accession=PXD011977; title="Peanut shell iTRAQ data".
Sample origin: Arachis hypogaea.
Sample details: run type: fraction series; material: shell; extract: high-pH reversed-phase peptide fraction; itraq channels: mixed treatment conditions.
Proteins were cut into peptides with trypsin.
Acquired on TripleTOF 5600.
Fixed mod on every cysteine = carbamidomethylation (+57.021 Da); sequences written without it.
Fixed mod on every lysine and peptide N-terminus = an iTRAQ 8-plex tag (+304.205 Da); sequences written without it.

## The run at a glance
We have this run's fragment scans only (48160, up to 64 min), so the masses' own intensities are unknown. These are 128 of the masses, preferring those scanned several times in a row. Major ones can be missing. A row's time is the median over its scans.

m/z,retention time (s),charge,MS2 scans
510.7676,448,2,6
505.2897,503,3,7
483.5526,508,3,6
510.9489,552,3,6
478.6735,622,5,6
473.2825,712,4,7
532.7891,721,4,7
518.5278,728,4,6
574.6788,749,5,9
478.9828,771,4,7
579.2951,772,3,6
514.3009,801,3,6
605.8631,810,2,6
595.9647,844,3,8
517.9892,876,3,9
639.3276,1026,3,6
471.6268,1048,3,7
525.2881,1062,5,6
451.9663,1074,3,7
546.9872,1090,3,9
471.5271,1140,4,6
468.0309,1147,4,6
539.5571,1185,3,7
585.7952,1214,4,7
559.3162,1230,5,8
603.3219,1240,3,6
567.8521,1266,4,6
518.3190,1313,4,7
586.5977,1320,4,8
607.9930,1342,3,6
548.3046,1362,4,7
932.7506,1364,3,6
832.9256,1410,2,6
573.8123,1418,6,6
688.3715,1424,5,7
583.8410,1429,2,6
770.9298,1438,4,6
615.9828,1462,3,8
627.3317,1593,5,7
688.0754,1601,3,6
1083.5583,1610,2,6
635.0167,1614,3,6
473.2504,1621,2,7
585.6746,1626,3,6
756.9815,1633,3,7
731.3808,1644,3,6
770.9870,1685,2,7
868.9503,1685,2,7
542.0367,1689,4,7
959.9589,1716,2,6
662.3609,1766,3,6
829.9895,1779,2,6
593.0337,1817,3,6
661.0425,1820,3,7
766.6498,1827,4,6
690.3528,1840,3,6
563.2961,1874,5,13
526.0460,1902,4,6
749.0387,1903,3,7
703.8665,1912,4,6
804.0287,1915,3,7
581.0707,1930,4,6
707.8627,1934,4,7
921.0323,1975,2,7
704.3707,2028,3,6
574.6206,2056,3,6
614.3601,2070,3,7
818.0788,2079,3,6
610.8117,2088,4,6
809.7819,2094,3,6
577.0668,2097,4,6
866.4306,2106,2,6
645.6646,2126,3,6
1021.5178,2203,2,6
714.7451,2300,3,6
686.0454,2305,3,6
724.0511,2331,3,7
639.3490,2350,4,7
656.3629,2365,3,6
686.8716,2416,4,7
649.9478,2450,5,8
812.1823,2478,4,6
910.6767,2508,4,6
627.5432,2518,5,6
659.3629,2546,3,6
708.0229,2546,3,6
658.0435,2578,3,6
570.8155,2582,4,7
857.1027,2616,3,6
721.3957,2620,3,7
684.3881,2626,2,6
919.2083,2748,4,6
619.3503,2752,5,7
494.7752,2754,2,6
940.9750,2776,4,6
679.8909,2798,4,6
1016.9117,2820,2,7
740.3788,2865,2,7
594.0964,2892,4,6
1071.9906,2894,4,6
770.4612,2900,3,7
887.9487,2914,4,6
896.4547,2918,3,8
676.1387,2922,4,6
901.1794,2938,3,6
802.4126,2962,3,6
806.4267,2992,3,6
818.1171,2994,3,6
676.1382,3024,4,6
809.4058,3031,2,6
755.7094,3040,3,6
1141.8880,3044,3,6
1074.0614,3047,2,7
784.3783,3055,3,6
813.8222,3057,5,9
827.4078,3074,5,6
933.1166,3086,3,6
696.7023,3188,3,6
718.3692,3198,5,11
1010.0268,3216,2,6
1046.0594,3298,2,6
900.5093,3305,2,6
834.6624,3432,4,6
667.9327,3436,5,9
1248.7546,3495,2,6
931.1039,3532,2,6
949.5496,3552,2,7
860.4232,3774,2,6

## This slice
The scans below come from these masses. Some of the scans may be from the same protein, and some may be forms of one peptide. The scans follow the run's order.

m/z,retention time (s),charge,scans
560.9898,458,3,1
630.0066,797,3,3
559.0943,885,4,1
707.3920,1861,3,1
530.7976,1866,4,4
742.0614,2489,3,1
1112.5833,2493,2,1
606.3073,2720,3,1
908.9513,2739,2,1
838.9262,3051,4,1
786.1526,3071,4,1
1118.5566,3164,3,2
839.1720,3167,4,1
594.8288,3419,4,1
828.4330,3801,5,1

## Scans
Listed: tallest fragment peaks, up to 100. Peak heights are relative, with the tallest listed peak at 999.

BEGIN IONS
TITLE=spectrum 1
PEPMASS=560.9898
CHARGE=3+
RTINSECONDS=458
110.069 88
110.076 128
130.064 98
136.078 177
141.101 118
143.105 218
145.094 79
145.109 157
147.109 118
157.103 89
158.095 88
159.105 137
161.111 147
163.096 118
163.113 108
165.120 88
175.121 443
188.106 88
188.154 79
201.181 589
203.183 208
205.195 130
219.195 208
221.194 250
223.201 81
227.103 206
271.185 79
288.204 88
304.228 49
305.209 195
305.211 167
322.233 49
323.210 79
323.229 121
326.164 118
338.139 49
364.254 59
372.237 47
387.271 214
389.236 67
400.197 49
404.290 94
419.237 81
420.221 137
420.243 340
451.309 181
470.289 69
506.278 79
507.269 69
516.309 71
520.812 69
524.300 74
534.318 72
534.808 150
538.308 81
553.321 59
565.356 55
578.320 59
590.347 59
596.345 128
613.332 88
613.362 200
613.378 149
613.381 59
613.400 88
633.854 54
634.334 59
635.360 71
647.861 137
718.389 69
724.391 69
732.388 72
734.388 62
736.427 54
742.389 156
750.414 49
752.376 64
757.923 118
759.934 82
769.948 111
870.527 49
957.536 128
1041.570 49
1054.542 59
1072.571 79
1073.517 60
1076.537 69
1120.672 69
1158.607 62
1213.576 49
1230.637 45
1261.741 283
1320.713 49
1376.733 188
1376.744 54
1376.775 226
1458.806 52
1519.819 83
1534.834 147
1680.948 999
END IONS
Peptide: DSKEPEVLR - confident, 99%
From: UTP-monosaccharide-1-phosphate uridylyltransferase (Ahy_A07g033815, A0A445CAJ0)
Peak identities: 175.121 [y1+], 288.204 [y2+], 387.271 [y3+], 516.309 [y4+], 613.362 [y5+], 1261.741 [y8+], 420.243 [b1+], 507.269 [b2+], 470.289 [b3++], 534.808 [b4++], 647.861 [b6++], 158.095 [y1-NH3+], 596.345 [y5-NH3+], 724.391 [y6-H2O+], 1376.744 [b7-NH3+], 305.211 [intact tag]

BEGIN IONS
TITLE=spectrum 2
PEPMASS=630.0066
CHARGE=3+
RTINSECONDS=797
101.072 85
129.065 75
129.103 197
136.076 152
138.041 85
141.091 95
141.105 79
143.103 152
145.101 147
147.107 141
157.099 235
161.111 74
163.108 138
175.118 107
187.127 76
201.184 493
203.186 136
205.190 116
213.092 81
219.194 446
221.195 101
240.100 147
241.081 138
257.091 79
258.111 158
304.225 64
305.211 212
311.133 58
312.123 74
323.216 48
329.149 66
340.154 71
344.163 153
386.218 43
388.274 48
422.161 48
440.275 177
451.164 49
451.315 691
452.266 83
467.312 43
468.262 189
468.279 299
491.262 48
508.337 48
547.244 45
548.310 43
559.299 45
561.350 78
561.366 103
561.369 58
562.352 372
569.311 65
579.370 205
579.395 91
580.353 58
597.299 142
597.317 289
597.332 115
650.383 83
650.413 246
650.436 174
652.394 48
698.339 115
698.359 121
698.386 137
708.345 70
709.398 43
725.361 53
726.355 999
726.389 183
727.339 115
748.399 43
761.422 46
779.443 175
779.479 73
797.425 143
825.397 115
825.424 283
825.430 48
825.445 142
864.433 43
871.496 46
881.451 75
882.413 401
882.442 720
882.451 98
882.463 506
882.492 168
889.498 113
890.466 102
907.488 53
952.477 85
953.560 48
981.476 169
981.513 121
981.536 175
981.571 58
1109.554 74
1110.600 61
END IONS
Peptide: YEEVGVQEAQK - confident, 99%
From: UTP-monosaccharide-1-phosphate uridylyltransferase (Ahy_A07g033815, A0A445CAJ0)
Peak identities: 451.315 [y1+], 579.370 [y2+], 650.413 [y3+], 779.443 [y4+], 468.279 [b1+], 597.317 [b2+], 726.355 [b3+], 825.430 [b4+], 882.451 [b5+], 981.513 [b6+], 561.366 [y2-H2O+], 562.352 [y2-NH3+], 889.498 [y5-H2O+], 708.345 [b3-H2O+], 864.433 [b5-H2O+], 440.275 [a1+], 698.359 [a3+], 136.076 [Y immonium], 305.211 [intact tag]

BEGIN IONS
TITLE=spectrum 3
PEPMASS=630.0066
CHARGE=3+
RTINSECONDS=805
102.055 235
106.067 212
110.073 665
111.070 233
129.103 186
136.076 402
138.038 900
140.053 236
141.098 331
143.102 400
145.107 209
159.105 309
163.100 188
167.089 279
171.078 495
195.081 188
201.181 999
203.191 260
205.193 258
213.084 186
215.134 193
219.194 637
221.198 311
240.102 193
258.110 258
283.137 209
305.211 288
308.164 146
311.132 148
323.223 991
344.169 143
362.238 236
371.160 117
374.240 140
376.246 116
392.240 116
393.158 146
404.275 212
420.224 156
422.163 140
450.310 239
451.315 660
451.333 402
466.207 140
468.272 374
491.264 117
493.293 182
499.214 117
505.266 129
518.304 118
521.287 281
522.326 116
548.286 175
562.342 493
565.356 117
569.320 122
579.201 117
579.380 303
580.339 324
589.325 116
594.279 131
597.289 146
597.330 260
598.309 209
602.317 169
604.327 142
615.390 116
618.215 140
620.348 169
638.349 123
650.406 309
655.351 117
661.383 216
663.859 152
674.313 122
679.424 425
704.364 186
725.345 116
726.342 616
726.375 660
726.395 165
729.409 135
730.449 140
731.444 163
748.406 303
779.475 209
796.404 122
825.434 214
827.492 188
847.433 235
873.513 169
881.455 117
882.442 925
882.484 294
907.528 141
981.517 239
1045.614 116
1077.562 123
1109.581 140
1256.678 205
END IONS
The same precursor as scan 2 and at about the same time. The peaks in common include scan 2's b1+, b2+, b4+, b5+, b6+, y1+, y2+ and y3+.
Peptide: YEEVGVQEAQK - confident, 99%
From: UTP-monosaccharide-1-phosphate uridylyltransferase (Ahy_A07g033815, A0A445CAJ0)
Peak identities: 451.315 [y1+], 579.380 [y2+], 650.406 [y3+], 907.528 [y5+], 468.272 [b1+], 597.330 [b2+], 726.375 [b3+], 825.434 [b4+], 882.442 [b5+], 981.517 [b6+], 1109.581 [b7+], 562.342 [y2-NH3+], 1045.614 [y7-H2O+], 569.320 [a2+], 102.055 [E immonium], 136.076 [Y immonium], 305.211 [intact tag]

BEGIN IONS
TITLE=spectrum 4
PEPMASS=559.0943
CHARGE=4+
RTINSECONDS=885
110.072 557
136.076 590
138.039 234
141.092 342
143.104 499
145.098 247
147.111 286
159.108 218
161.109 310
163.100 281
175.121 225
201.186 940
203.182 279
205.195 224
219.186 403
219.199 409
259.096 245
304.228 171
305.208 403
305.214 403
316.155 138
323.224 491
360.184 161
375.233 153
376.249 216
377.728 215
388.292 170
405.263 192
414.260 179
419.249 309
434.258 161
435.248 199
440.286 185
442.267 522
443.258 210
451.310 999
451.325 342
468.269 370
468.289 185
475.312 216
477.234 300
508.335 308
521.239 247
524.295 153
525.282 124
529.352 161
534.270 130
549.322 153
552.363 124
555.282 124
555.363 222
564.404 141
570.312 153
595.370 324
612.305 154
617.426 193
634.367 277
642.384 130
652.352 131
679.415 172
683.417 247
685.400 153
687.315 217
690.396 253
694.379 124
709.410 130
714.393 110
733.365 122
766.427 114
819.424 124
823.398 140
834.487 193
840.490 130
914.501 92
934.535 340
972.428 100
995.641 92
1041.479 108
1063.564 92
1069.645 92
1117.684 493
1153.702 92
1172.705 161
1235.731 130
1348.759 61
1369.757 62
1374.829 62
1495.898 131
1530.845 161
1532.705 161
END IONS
Peptide: HLQALKPELSGK - confident, 99%
From: Uncharacterized protein (Ahy_A02g008350, A0A445EE91)
Peak identities: 451.325 [y1+], 508.335 [y2+], 595.370 [y3+], 419.249 [y5++], 934.535 [y6+], 442.267 [b1+], 555.363 [b2+], 683.417 [b3+], 377.728 [b4++], 110.072 [H immonium]

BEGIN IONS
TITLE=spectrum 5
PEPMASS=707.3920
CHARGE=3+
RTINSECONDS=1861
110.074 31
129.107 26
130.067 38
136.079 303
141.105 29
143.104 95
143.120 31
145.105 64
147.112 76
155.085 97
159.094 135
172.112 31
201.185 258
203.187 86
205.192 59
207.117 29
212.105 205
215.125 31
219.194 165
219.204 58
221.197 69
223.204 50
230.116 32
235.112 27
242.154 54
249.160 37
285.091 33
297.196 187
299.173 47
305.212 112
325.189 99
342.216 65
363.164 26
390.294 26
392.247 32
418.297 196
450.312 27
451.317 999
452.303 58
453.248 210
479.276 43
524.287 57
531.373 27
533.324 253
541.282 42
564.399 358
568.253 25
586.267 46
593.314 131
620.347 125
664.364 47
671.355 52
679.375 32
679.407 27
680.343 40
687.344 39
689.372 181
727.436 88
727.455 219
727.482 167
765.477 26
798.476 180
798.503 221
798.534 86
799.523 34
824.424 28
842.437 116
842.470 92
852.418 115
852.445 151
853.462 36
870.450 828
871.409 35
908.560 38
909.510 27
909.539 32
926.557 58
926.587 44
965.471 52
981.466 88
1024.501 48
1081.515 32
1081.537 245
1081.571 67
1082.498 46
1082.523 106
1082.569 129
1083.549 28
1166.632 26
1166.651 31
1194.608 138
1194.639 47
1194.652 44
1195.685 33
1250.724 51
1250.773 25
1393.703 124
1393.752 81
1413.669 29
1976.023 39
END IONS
Peptide: LDSSYPGGLQAYIK - confident, 99%
From: UTP-monosaccharide-1-phosphate uridylyltransferase (Ahy_A07g033815, A0A445CAJ0)
Peak identities: 451.317 [y1+], 564.399 [y2+], 727.455 [y3+], 798.503 [y4+], 926.557 [y5+], 1250.724 [y9+], 418.297 [b1+], 533.324 [b2+], 620.347 [b3+], 870.450 [b5+], 1081.537 [b8+], 1194.639 [b9+], 1393.703 [b11+], 909.539 [y5-NH3+], 689.372 [b4-H2O+], 852.445 [b5-H2O+], 390.294 [a1+], 1166.632 [a9+], 363.164 [int(QAY)], 136.079 [Y immonium], 305.212 [intact tag]

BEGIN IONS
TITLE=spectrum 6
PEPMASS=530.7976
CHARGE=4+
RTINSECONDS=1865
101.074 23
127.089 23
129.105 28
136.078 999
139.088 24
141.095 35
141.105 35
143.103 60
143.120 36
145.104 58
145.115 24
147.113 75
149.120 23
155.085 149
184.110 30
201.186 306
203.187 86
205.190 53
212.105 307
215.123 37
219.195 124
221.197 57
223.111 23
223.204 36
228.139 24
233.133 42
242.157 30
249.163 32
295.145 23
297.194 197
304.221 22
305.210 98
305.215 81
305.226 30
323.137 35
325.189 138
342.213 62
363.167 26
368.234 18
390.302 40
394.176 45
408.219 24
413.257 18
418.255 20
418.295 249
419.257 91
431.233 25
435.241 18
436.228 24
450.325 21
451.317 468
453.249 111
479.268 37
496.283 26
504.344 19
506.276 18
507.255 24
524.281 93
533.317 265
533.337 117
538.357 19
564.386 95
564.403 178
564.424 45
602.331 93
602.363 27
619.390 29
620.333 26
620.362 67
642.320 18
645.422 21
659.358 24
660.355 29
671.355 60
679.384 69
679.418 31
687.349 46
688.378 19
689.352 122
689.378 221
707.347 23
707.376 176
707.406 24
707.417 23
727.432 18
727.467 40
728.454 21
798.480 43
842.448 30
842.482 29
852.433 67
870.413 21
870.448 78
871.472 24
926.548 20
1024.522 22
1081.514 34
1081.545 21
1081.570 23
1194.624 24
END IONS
The same neutral mass as scan 5, at another charge and at about the same time. Shared peaks include scan 5's b3+, b5+, b8+, b9+, y1+, y2+, y3+ and y5+.
Peptide: LDSSYPGGLQAYIK - confident, 99%
From: UTP-monosaccharide-1-phosphate uridylyltransferase (Ahy_A07g033815, A0A445CAJ0)
Peak identities: 451.317 [y1+], 564.403 [y2+], 727.467 [y3+], 926.548 [y5+], 707.406 [y10++], 418.295 [b1+], 533.317 [b2+], 620.362 [b3+], 707.376 [b4+], 870.448 [b5+], 1024.522 [b7+], 1081.545 [b8+], 1194.624 [b9+], 689.378 [b4-H2O+], 852.433 [b5-H2O+], 390.302 [a1+], 842.448 [a5+], 363.167 [int(QAY)], 524.281 [int(PGGLQA)], 136.078 [Y immonium], 305.210 [intact tag]

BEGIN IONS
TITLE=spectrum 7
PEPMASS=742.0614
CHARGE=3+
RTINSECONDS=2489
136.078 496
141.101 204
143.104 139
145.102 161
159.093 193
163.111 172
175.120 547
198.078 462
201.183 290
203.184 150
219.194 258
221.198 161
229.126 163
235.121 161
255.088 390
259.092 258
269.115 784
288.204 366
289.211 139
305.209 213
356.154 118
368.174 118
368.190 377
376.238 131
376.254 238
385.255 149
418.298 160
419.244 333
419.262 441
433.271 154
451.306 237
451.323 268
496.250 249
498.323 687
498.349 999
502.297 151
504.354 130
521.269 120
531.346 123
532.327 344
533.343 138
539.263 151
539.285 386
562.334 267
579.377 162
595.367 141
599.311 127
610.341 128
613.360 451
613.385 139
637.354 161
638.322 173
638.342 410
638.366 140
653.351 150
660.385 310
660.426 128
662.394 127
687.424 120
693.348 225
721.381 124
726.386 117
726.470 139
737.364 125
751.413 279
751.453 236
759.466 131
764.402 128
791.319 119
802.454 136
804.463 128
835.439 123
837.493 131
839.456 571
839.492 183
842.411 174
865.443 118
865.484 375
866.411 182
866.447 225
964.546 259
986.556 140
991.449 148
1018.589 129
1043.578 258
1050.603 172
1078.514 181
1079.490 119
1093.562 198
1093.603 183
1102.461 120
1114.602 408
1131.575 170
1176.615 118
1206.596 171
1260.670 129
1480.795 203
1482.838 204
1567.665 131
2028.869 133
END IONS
Peptide: SM[+15.9949]VINVEYNQLDPLLR - confident, 99%
From: UTP-monosaccharide-1-phosphate uridylyltransferase (Ahy_A07g033815, A0A445CAJ0)
Peak identities: 175.120 [y1+], 288.204 [y2+], 498.349 [y4+], 613.360 [y5+], 726.470 [y6+], 1260.670 [y10+], 539.285 [b2+], 638.342 [b3+], 751.453 [b4+], 865.484 [b5+], 964.546 [b6+], 1093.603 [b7+], 595.367 [y5-H2O+], 837.493 [y7-NH3+], 419.244 [y7-NH3++], 1114.602 [y9-NH3+], 521.269 [b2-H2O+], 136.078 [Y immonium]

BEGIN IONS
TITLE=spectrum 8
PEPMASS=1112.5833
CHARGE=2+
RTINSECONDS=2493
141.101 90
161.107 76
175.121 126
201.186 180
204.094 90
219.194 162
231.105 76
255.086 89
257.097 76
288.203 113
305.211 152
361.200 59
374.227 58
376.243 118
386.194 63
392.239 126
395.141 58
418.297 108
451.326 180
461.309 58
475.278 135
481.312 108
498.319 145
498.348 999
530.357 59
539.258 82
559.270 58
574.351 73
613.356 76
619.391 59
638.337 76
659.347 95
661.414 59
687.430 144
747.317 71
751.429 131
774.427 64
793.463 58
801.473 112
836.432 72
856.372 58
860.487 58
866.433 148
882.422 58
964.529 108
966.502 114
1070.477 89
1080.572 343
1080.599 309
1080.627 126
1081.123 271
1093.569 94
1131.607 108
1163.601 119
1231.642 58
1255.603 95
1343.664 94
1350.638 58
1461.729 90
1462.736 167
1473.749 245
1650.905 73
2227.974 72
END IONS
The same neutral mass as scan 7, at another charge and at about the same time. Shared peaks include that scan's b3+, b6+, y1+, y2+ and y5+.
Peptide: SM[+15.9949]VINVEYNQLDPLLR - confident, 99%
From: UTP-monosaccharide-1-phosphate uridylyltransferase (Ahy_A07g033815, A0A445CAJ0)
Peak identities: 175.121 [y1+], 288.203 [y2+], 613.356 [y5+], 1131.607 [y9+], 1473.749 [y12+], 392.239 [b1+], 638.337 [b3+], 751.429 [b4+], 964.529 [b6+], 1093.569 [b7+], 481.312 [y4-NH3+], 475.278 [b2-CH4SO+], 687.430 [b4-CH4SO+], 305.211 [intact tag]

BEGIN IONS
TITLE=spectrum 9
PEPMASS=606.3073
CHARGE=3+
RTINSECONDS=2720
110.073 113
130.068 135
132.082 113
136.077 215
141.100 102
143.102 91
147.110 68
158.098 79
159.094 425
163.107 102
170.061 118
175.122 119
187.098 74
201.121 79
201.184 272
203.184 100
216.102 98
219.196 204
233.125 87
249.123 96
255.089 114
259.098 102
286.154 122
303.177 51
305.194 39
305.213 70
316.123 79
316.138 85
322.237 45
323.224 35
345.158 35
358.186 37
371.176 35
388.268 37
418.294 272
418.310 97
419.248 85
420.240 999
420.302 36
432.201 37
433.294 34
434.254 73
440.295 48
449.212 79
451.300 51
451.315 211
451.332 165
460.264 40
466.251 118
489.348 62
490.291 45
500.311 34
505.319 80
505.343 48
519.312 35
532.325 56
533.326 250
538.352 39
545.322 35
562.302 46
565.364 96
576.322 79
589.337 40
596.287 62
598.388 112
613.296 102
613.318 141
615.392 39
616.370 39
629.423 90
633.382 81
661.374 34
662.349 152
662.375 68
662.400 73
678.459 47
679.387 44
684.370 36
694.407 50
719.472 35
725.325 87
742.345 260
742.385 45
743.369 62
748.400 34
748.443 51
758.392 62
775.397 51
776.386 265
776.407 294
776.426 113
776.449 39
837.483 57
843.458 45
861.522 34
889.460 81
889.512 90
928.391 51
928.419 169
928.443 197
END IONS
Peptide: DIENLWEFYQR - confident, 99%
From: 1,3-beta-glucan synthase (Ahy_A03g014009, A0A445DWY8)
Peak identities: 175.122 [y1+], 303.177 [y2+], 613.318 [y4+], 742.345 [y5+], 928.419 [y6+], 420.240 [b1+], 533.326 [b2+], 662.375 [b3+], 776.407 [b4+], 286.154 [y2-NH3+], 449.212 [y3-NH3+], 596.287 [y4-NH3+], 725.325 [y5-NH3+], 758.392 [b4-H2O+], 505.319 [a2+], 136.077 [Y immonium], 159.094 [W immonium], 305.213 [intact tag]

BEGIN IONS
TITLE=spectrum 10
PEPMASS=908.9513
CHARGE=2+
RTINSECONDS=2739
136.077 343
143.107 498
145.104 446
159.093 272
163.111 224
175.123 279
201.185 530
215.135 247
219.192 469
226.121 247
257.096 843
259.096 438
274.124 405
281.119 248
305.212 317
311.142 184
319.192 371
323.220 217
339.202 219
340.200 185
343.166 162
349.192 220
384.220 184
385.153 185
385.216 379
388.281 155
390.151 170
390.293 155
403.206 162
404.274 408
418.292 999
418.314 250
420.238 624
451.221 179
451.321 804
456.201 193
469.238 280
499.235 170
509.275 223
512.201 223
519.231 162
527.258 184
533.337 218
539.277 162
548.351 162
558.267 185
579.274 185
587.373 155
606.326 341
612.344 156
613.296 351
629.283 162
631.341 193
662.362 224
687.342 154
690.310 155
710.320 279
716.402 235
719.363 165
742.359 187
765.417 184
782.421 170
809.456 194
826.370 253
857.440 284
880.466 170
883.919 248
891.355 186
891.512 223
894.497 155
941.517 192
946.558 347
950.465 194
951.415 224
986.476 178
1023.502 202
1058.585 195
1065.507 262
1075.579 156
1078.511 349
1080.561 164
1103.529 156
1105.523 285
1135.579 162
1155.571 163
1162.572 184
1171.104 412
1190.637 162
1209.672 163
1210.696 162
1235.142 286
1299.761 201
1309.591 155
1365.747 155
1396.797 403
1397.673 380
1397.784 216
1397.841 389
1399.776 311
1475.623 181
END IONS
Same neutral mass as scan 9, in a different charge state and at about the same time. Recurring here: that scan's b1+, b3+ and y5+.
Peptide: DIENLWEFYQR - leaning, 80%
From: 1,3-beta-glucan synthase (Ahy_A03g014009, A0A445DWY8), if the peptide is right
Peak identities: 742.359 [y5+], 1155.571 [y8+], 1397.673 [y10+], 420.238 [b1+], 662.362 [b3+], 1075.579 [b6+], 456.201 [y6-NH3++], 1023.502 [y7-H2O+], 136.077 [Y immonium], 159.093 [W immonium], 305.212 [intact tag]

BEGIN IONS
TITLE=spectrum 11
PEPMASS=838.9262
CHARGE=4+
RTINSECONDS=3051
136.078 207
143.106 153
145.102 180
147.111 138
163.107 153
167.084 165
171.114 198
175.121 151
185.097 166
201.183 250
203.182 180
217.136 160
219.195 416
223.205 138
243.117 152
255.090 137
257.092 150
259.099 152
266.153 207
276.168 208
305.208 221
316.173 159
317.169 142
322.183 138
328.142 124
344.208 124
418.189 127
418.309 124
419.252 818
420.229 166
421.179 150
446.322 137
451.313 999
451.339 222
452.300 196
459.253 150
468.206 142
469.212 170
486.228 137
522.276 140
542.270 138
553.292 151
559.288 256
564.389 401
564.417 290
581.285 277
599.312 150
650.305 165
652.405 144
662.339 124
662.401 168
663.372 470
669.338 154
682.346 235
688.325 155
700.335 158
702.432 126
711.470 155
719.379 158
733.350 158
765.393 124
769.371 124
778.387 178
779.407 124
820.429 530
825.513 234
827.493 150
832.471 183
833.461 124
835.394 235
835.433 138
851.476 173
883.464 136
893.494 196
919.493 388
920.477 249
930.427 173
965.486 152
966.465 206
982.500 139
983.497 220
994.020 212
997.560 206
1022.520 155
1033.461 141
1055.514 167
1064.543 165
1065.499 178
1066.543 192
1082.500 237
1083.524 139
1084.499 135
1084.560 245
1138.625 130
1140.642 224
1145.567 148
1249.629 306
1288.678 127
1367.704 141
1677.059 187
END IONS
Peptide: NPFDGFTPSVPTGETLTFADENFIK - fairly confident, 90%
From: UTP-monosaccharide-1-phosphate uridylyltransferase (Ahy_A07g033815, A0A445CAJ0)
Peak identities: 451.313 [y1+], 711.470 [y3+], 825.513 [y4+], 1140.642 [y7+], 994.020 [y15++], 419.252 [b1+], 663.372 [b3+], 835.433 [b5+], 982.500 [b6+], 1083.524 [b7+], 965.486 [b6-NH3+], 1249.629 [b9-H2O+]

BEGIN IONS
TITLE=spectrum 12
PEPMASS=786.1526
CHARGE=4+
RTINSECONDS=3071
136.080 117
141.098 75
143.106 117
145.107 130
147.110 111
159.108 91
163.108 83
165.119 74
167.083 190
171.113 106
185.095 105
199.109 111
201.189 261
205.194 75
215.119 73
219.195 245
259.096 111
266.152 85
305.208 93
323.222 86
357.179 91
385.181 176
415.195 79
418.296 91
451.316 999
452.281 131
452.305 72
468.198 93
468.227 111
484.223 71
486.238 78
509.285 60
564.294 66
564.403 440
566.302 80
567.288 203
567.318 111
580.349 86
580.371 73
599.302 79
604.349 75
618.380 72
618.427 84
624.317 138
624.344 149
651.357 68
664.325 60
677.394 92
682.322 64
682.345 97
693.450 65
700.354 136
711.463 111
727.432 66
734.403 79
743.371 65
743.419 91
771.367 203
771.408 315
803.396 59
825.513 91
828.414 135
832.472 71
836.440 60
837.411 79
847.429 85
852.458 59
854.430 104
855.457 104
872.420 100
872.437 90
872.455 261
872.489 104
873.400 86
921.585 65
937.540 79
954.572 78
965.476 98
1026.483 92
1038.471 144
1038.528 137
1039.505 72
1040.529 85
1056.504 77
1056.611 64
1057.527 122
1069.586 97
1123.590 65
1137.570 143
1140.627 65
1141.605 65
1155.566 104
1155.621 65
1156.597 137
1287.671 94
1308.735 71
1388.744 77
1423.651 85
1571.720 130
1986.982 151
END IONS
Relative to scan 11, this peptide measures about 211.09 Da lighter. The peaks in common include scan 11's y1+, y3+, y4+ and y7+. Moved by the same mass: scan 11's b3+ to 452.281 (b1+ here), b6+ to 771.408 (b4+ here), b7+ to 872.437 (b5+ here).
Peptide: FDGFTPSVPTGETLTFADENFIK - confident, 99%
From: UTP-monosaccharide-1-phosphate uridylyltransferase (Ahy_A07g033815, A0A445CAJ0)
Peak identities: 451.316 [y1+], 564.403 [y2+], 711.463 [y3+], 825.513 [y4+], 954.572 [y5+], 1069.586 [y6+], 1140.627 [y7+], 1287.671 [y8+], 1388.744 [y9+], 452.281 [b1+], 567.318 [b2+], 624.317 [b3+], 771.408 [b4+], 872.437 [b5+], 1155.621 [b8+], 937.540 [y5-NH3+], 1123.590 [y7-NH3+], 854.430 [b5-H2O+], 1038.528 [b7-H2O+], 1137.570 [b8-H2O+], 599.302 [int(PTGETL)]

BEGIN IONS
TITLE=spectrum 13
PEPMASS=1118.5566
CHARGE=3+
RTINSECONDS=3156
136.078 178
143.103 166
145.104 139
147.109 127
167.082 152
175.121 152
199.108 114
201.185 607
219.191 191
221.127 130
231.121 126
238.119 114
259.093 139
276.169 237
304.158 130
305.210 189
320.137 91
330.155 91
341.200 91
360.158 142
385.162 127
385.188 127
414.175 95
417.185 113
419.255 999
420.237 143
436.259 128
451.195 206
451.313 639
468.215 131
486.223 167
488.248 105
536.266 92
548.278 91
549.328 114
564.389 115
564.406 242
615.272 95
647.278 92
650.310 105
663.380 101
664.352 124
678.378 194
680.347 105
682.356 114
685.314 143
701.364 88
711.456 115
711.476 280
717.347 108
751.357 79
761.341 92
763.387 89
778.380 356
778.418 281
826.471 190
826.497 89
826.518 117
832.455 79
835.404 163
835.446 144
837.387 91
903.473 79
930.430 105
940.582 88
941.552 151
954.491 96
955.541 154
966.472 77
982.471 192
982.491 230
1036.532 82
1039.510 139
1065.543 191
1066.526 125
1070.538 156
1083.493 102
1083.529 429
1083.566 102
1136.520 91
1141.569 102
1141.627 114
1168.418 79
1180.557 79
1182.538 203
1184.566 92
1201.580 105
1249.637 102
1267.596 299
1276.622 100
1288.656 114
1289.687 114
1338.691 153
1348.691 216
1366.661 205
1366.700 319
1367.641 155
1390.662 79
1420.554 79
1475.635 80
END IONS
Relative to scan 11, the neutral mass is about 0.97 Da heavier. Recurring here: that scan's b1+, b3+, b6+, b7+, y1+ and y3+. Moved by the same mass: that scan's y4+ to 826.497, y7+ to 1141.627.
Peptide: NPFDGFTPSVPTGETLTFADEN[+0.9840]FIK - confident, 99%
From: UTP-monosaccharide-1-phosphate uridylyltransferase (Ahy_A07g033815, A0A445CAJ0)
Peak identities: 451.313 [y1+], 564.406 [y2+], 711.476 [y3+], 826.497 [y4+], 955.541 [y5+], 1141.627 [y7+], 1288.656 [y8+], 419.255 [b1+], 663.380 [b3+], 778.418 [b4+], 982.491 [b6+], 1083.529 [b7+], 1366.700 [b10+], 1065.543 [b7-H2O+], 1066.526 [b7-NH3+], 1249.637 [b9-H2O+], 1348.691 [b10-H2O+], 1338.691 [a10+], 360.158 [int(PFD)], 486.223 [int(PTGET)], 305.210 [intact tag]

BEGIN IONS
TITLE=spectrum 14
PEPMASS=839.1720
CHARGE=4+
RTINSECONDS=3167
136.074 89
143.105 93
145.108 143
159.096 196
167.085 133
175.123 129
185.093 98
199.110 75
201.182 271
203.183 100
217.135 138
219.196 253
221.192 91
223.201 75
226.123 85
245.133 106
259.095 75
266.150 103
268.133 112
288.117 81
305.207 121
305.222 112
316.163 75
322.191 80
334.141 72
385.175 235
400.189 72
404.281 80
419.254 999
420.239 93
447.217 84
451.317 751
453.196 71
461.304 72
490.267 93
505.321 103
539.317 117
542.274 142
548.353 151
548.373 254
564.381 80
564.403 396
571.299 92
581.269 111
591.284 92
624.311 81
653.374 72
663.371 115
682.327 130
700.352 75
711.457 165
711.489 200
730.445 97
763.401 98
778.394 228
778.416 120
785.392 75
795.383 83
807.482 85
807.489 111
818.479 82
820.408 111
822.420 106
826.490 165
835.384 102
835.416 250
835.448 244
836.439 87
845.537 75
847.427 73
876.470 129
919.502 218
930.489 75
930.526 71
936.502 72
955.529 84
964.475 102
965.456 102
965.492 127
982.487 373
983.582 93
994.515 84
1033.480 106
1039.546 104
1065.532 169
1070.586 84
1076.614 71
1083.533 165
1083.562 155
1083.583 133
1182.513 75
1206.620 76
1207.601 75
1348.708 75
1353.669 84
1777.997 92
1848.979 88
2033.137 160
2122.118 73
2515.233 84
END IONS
Same neutral mass as scan 13, at another charge and at about the same time. Shared peaks include scan 13's b1+, b3+, b6+, b7+, y1+, y2+, y4+ and y5+.
Peptide: NPFDGFTPSVPTGETLTFADEN[+0.9840]FIK - confident, 99%
From: UTP-monosaccharide-1-phosphate uridylyltransferase (Ahy_A07g033815, A0A445CAJ0)
Peak identities: 451.317 [y1+], 564.403 [y2+], 711.457 [y3+], 826.490 [y4+], 955.529 [y5+], 571.299 [y7++], 994.515 [y15++], 419.254 [b1+], 663.371 [b3+], 778.394 [b4+], 835.416 [b5+], 982.487 [b6+], 1083.533 [b7+], 964.475 [b6-H2O+], 965.456 [b6-NH3+], 1065.532 [b7-H2O+], 288.117 [int(TGE)]

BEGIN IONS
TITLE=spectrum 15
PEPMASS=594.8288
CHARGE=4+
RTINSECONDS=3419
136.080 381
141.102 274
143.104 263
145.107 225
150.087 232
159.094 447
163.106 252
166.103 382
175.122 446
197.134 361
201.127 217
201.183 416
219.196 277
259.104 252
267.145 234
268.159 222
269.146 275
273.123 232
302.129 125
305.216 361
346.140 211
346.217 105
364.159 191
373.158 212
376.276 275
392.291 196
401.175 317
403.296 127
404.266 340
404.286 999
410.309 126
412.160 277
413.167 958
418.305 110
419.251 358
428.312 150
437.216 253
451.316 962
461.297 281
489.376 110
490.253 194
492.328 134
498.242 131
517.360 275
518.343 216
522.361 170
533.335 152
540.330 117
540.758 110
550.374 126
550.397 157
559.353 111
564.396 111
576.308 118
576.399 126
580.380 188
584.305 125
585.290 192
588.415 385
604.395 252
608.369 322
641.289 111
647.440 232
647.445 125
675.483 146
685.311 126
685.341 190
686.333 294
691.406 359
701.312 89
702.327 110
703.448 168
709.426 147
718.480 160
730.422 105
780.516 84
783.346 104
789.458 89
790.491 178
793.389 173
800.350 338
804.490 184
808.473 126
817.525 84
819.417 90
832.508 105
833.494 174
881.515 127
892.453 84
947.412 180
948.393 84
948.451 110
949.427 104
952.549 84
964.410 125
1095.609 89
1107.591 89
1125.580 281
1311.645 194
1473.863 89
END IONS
Peptide: VGFTVMDAWLAYAPVK - confident, 99%
From: UTP-monosaccharide-1-phosphate uridylyltransferase (Ahy_A07g033815, A0A445CAJ0)
Peak identities: 451.316 [y1+], 550.397 [y2+], 647.440 [y3+], 718.480 [y4+], 533.335 [y7++], 404.286 [b1+], 461.297 [b2+], 608.369 [b3+], 709.426 [b4+], 808.473 [b5+], 1125.580 [b8+], 1311.645 [b9+], 691.406 [b4-H2O+], 790.491 [b5-H2O+], 1107.591 [b8-H2O+], 580.380 [a3+], 159.094 [W immonium]

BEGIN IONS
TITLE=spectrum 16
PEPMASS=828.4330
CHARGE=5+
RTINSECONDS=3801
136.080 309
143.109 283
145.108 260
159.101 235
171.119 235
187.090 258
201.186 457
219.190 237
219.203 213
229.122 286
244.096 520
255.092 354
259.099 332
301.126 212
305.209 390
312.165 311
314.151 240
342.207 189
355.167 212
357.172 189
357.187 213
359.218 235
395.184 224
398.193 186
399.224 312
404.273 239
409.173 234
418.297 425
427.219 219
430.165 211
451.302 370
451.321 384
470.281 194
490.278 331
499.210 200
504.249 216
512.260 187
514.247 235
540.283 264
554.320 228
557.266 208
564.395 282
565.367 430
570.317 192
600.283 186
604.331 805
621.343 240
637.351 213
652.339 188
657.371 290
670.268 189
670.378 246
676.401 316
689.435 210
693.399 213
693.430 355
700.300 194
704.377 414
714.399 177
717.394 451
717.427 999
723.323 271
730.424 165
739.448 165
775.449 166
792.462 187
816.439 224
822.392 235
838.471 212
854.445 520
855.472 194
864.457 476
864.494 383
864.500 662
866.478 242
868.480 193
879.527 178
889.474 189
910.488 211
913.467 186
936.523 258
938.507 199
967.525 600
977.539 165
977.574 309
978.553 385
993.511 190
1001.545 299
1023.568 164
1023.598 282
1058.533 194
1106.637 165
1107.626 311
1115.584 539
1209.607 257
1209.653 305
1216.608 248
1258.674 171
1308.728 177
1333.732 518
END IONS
Peptide: GQNIFIENLSLDGALIIDAVDNAEVN[+0.9840]ASGSVQNK - leaning, 65%; else GQNIFIENLSLDGALIIDAVDNAEVNASGSVQNK at M+1 - doubtful, 15%; else GQNIFIENLSLDGALIIDAVDN[+0.9840]AEVNASGSVQNK - doubtful, 5%; else GQNIFIEN[+0.9840]LSLDGALIIDAVDNAEVNASGSVQNK - doubtful, 5%
Either deamidation, or the instrument picked a heavier isotope.
From: UTP-monosaccharide-1-phosphate uridylyltransferase (Ahy_A07g033815, A0A445CAJ0)
Peak identities (first sequence): 451.321 [y1+], 565.367 [y2+], 693.430 [y3+], 879.527 [y5+], 936.523 [y6+], 1023.568 [y7+], 1209.653 [y9+], 1308.728 [y10+], 604.331 [b3+], 717.427 [b4+], 864.494 [b5+], 977.574 [b6+], 1106.637 [b7+], 1333.732 [b9+], 676.401 [y3-NH3+], 775.449 [y4-NH3+], 244.096 [int(DGA)], 342.207 [int(IID)], 399.224 [int(IDAV)], 504.249 [int(FIEN)]

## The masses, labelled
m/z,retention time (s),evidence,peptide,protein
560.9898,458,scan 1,DSKEPEVLR,UTP-monosaccharide-1-phosphate uridylyltransferase (A0A445CAJ0)
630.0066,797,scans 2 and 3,YEEVGVQEAQK,UTP-monosaccharide-1-phosphate uridylyltransferase (A0A445CAJ0)
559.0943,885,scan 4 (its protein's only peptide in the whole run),HLQALKPELSGK,Uncharacterized protein (A0A445EE91) (rests on one peptide)
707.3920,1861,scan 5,LDSSYPGGLQAYIK,UTP-monosaccharide-1-phosphate uridylyltransferase (A0A445CAJ0)
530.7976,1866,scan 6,LDSSYPGGLQAYIK,UTP-monosaccharide-1-phosphate uridylyltransferase (A0A445CAJ0)
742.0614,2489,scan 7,SM[+15.9949]VINVEYNQLDPLLR,UTP-monosaccharide-1-phosphate uridylyltransferase (A0A445CAJ0)
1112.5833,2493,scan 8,SM[+15.9949]VINVEYNQLDPLLR,UTP-monosaccharide-1-phosphate uridylyltransferase (A0A445CAJ0)
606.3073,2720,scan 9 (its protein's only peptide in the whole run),DIENLWEFYQR,"1,3-beta-glucan synthase (A0A445DWY8) (rests on one peptide)"
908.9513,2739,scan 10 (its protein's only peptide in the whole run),DIENLWEFYQR (uncertain),"1,3-beta-glucan synthase (A0A445DWY8), if the peptide is right (rests on one peptide)"
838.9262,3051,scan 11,NPFDGFTPSVPTGETLTFADENFIK,UTP-monosaccharide-1-phosphate uridylyltransferase (A0A445CAJ0)
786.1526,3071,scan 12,FDGFTPSVPTGETLTFADENFIK,UTP-monosaccharide-1-phosphate uridylyltransferase (A0A445CAJ0)
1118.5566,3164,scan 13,NPFDGFTPSVPTGETLTFADEN[+0.9840]FIK,UTP-monosaccharide-1-phosphate uridylyltransferase (A0A445CAJ0)
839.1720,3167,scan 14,NPFDGFTPSVPTGETLTFADEN[+0.9840]FIK,UTP-monosaccharide-1-phosphate uridylyltransferase (A0A445CAJ0)
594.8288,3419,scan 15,VGFTVMDAWLAYAPVK,UTP-monosaccharide-1-phosphate uridylyltransferase (A0A445CAJ0)
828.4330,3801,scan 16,GQNIFIENLSLDGALIIDAVDNAEVN[+0.9840]ASGSVQNK (uncertain),UTP-monosaccharide-1-phosphate uridylyltransferase (A0A445CAJ0)

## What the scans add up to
- Scans 1, 2, 3, 5, 6, 7, 8, 11, 12, 13, 14, 15 and 16: 8 peptides of UTP-monosaccharide-1-phosphate uridylyltransferase (Ahy_A07g033815, A0A445CAJ0). These scans cover residues 55-68, 82-117, 318-333, 415-430, 522-555 and 566-574 of its 600 residues.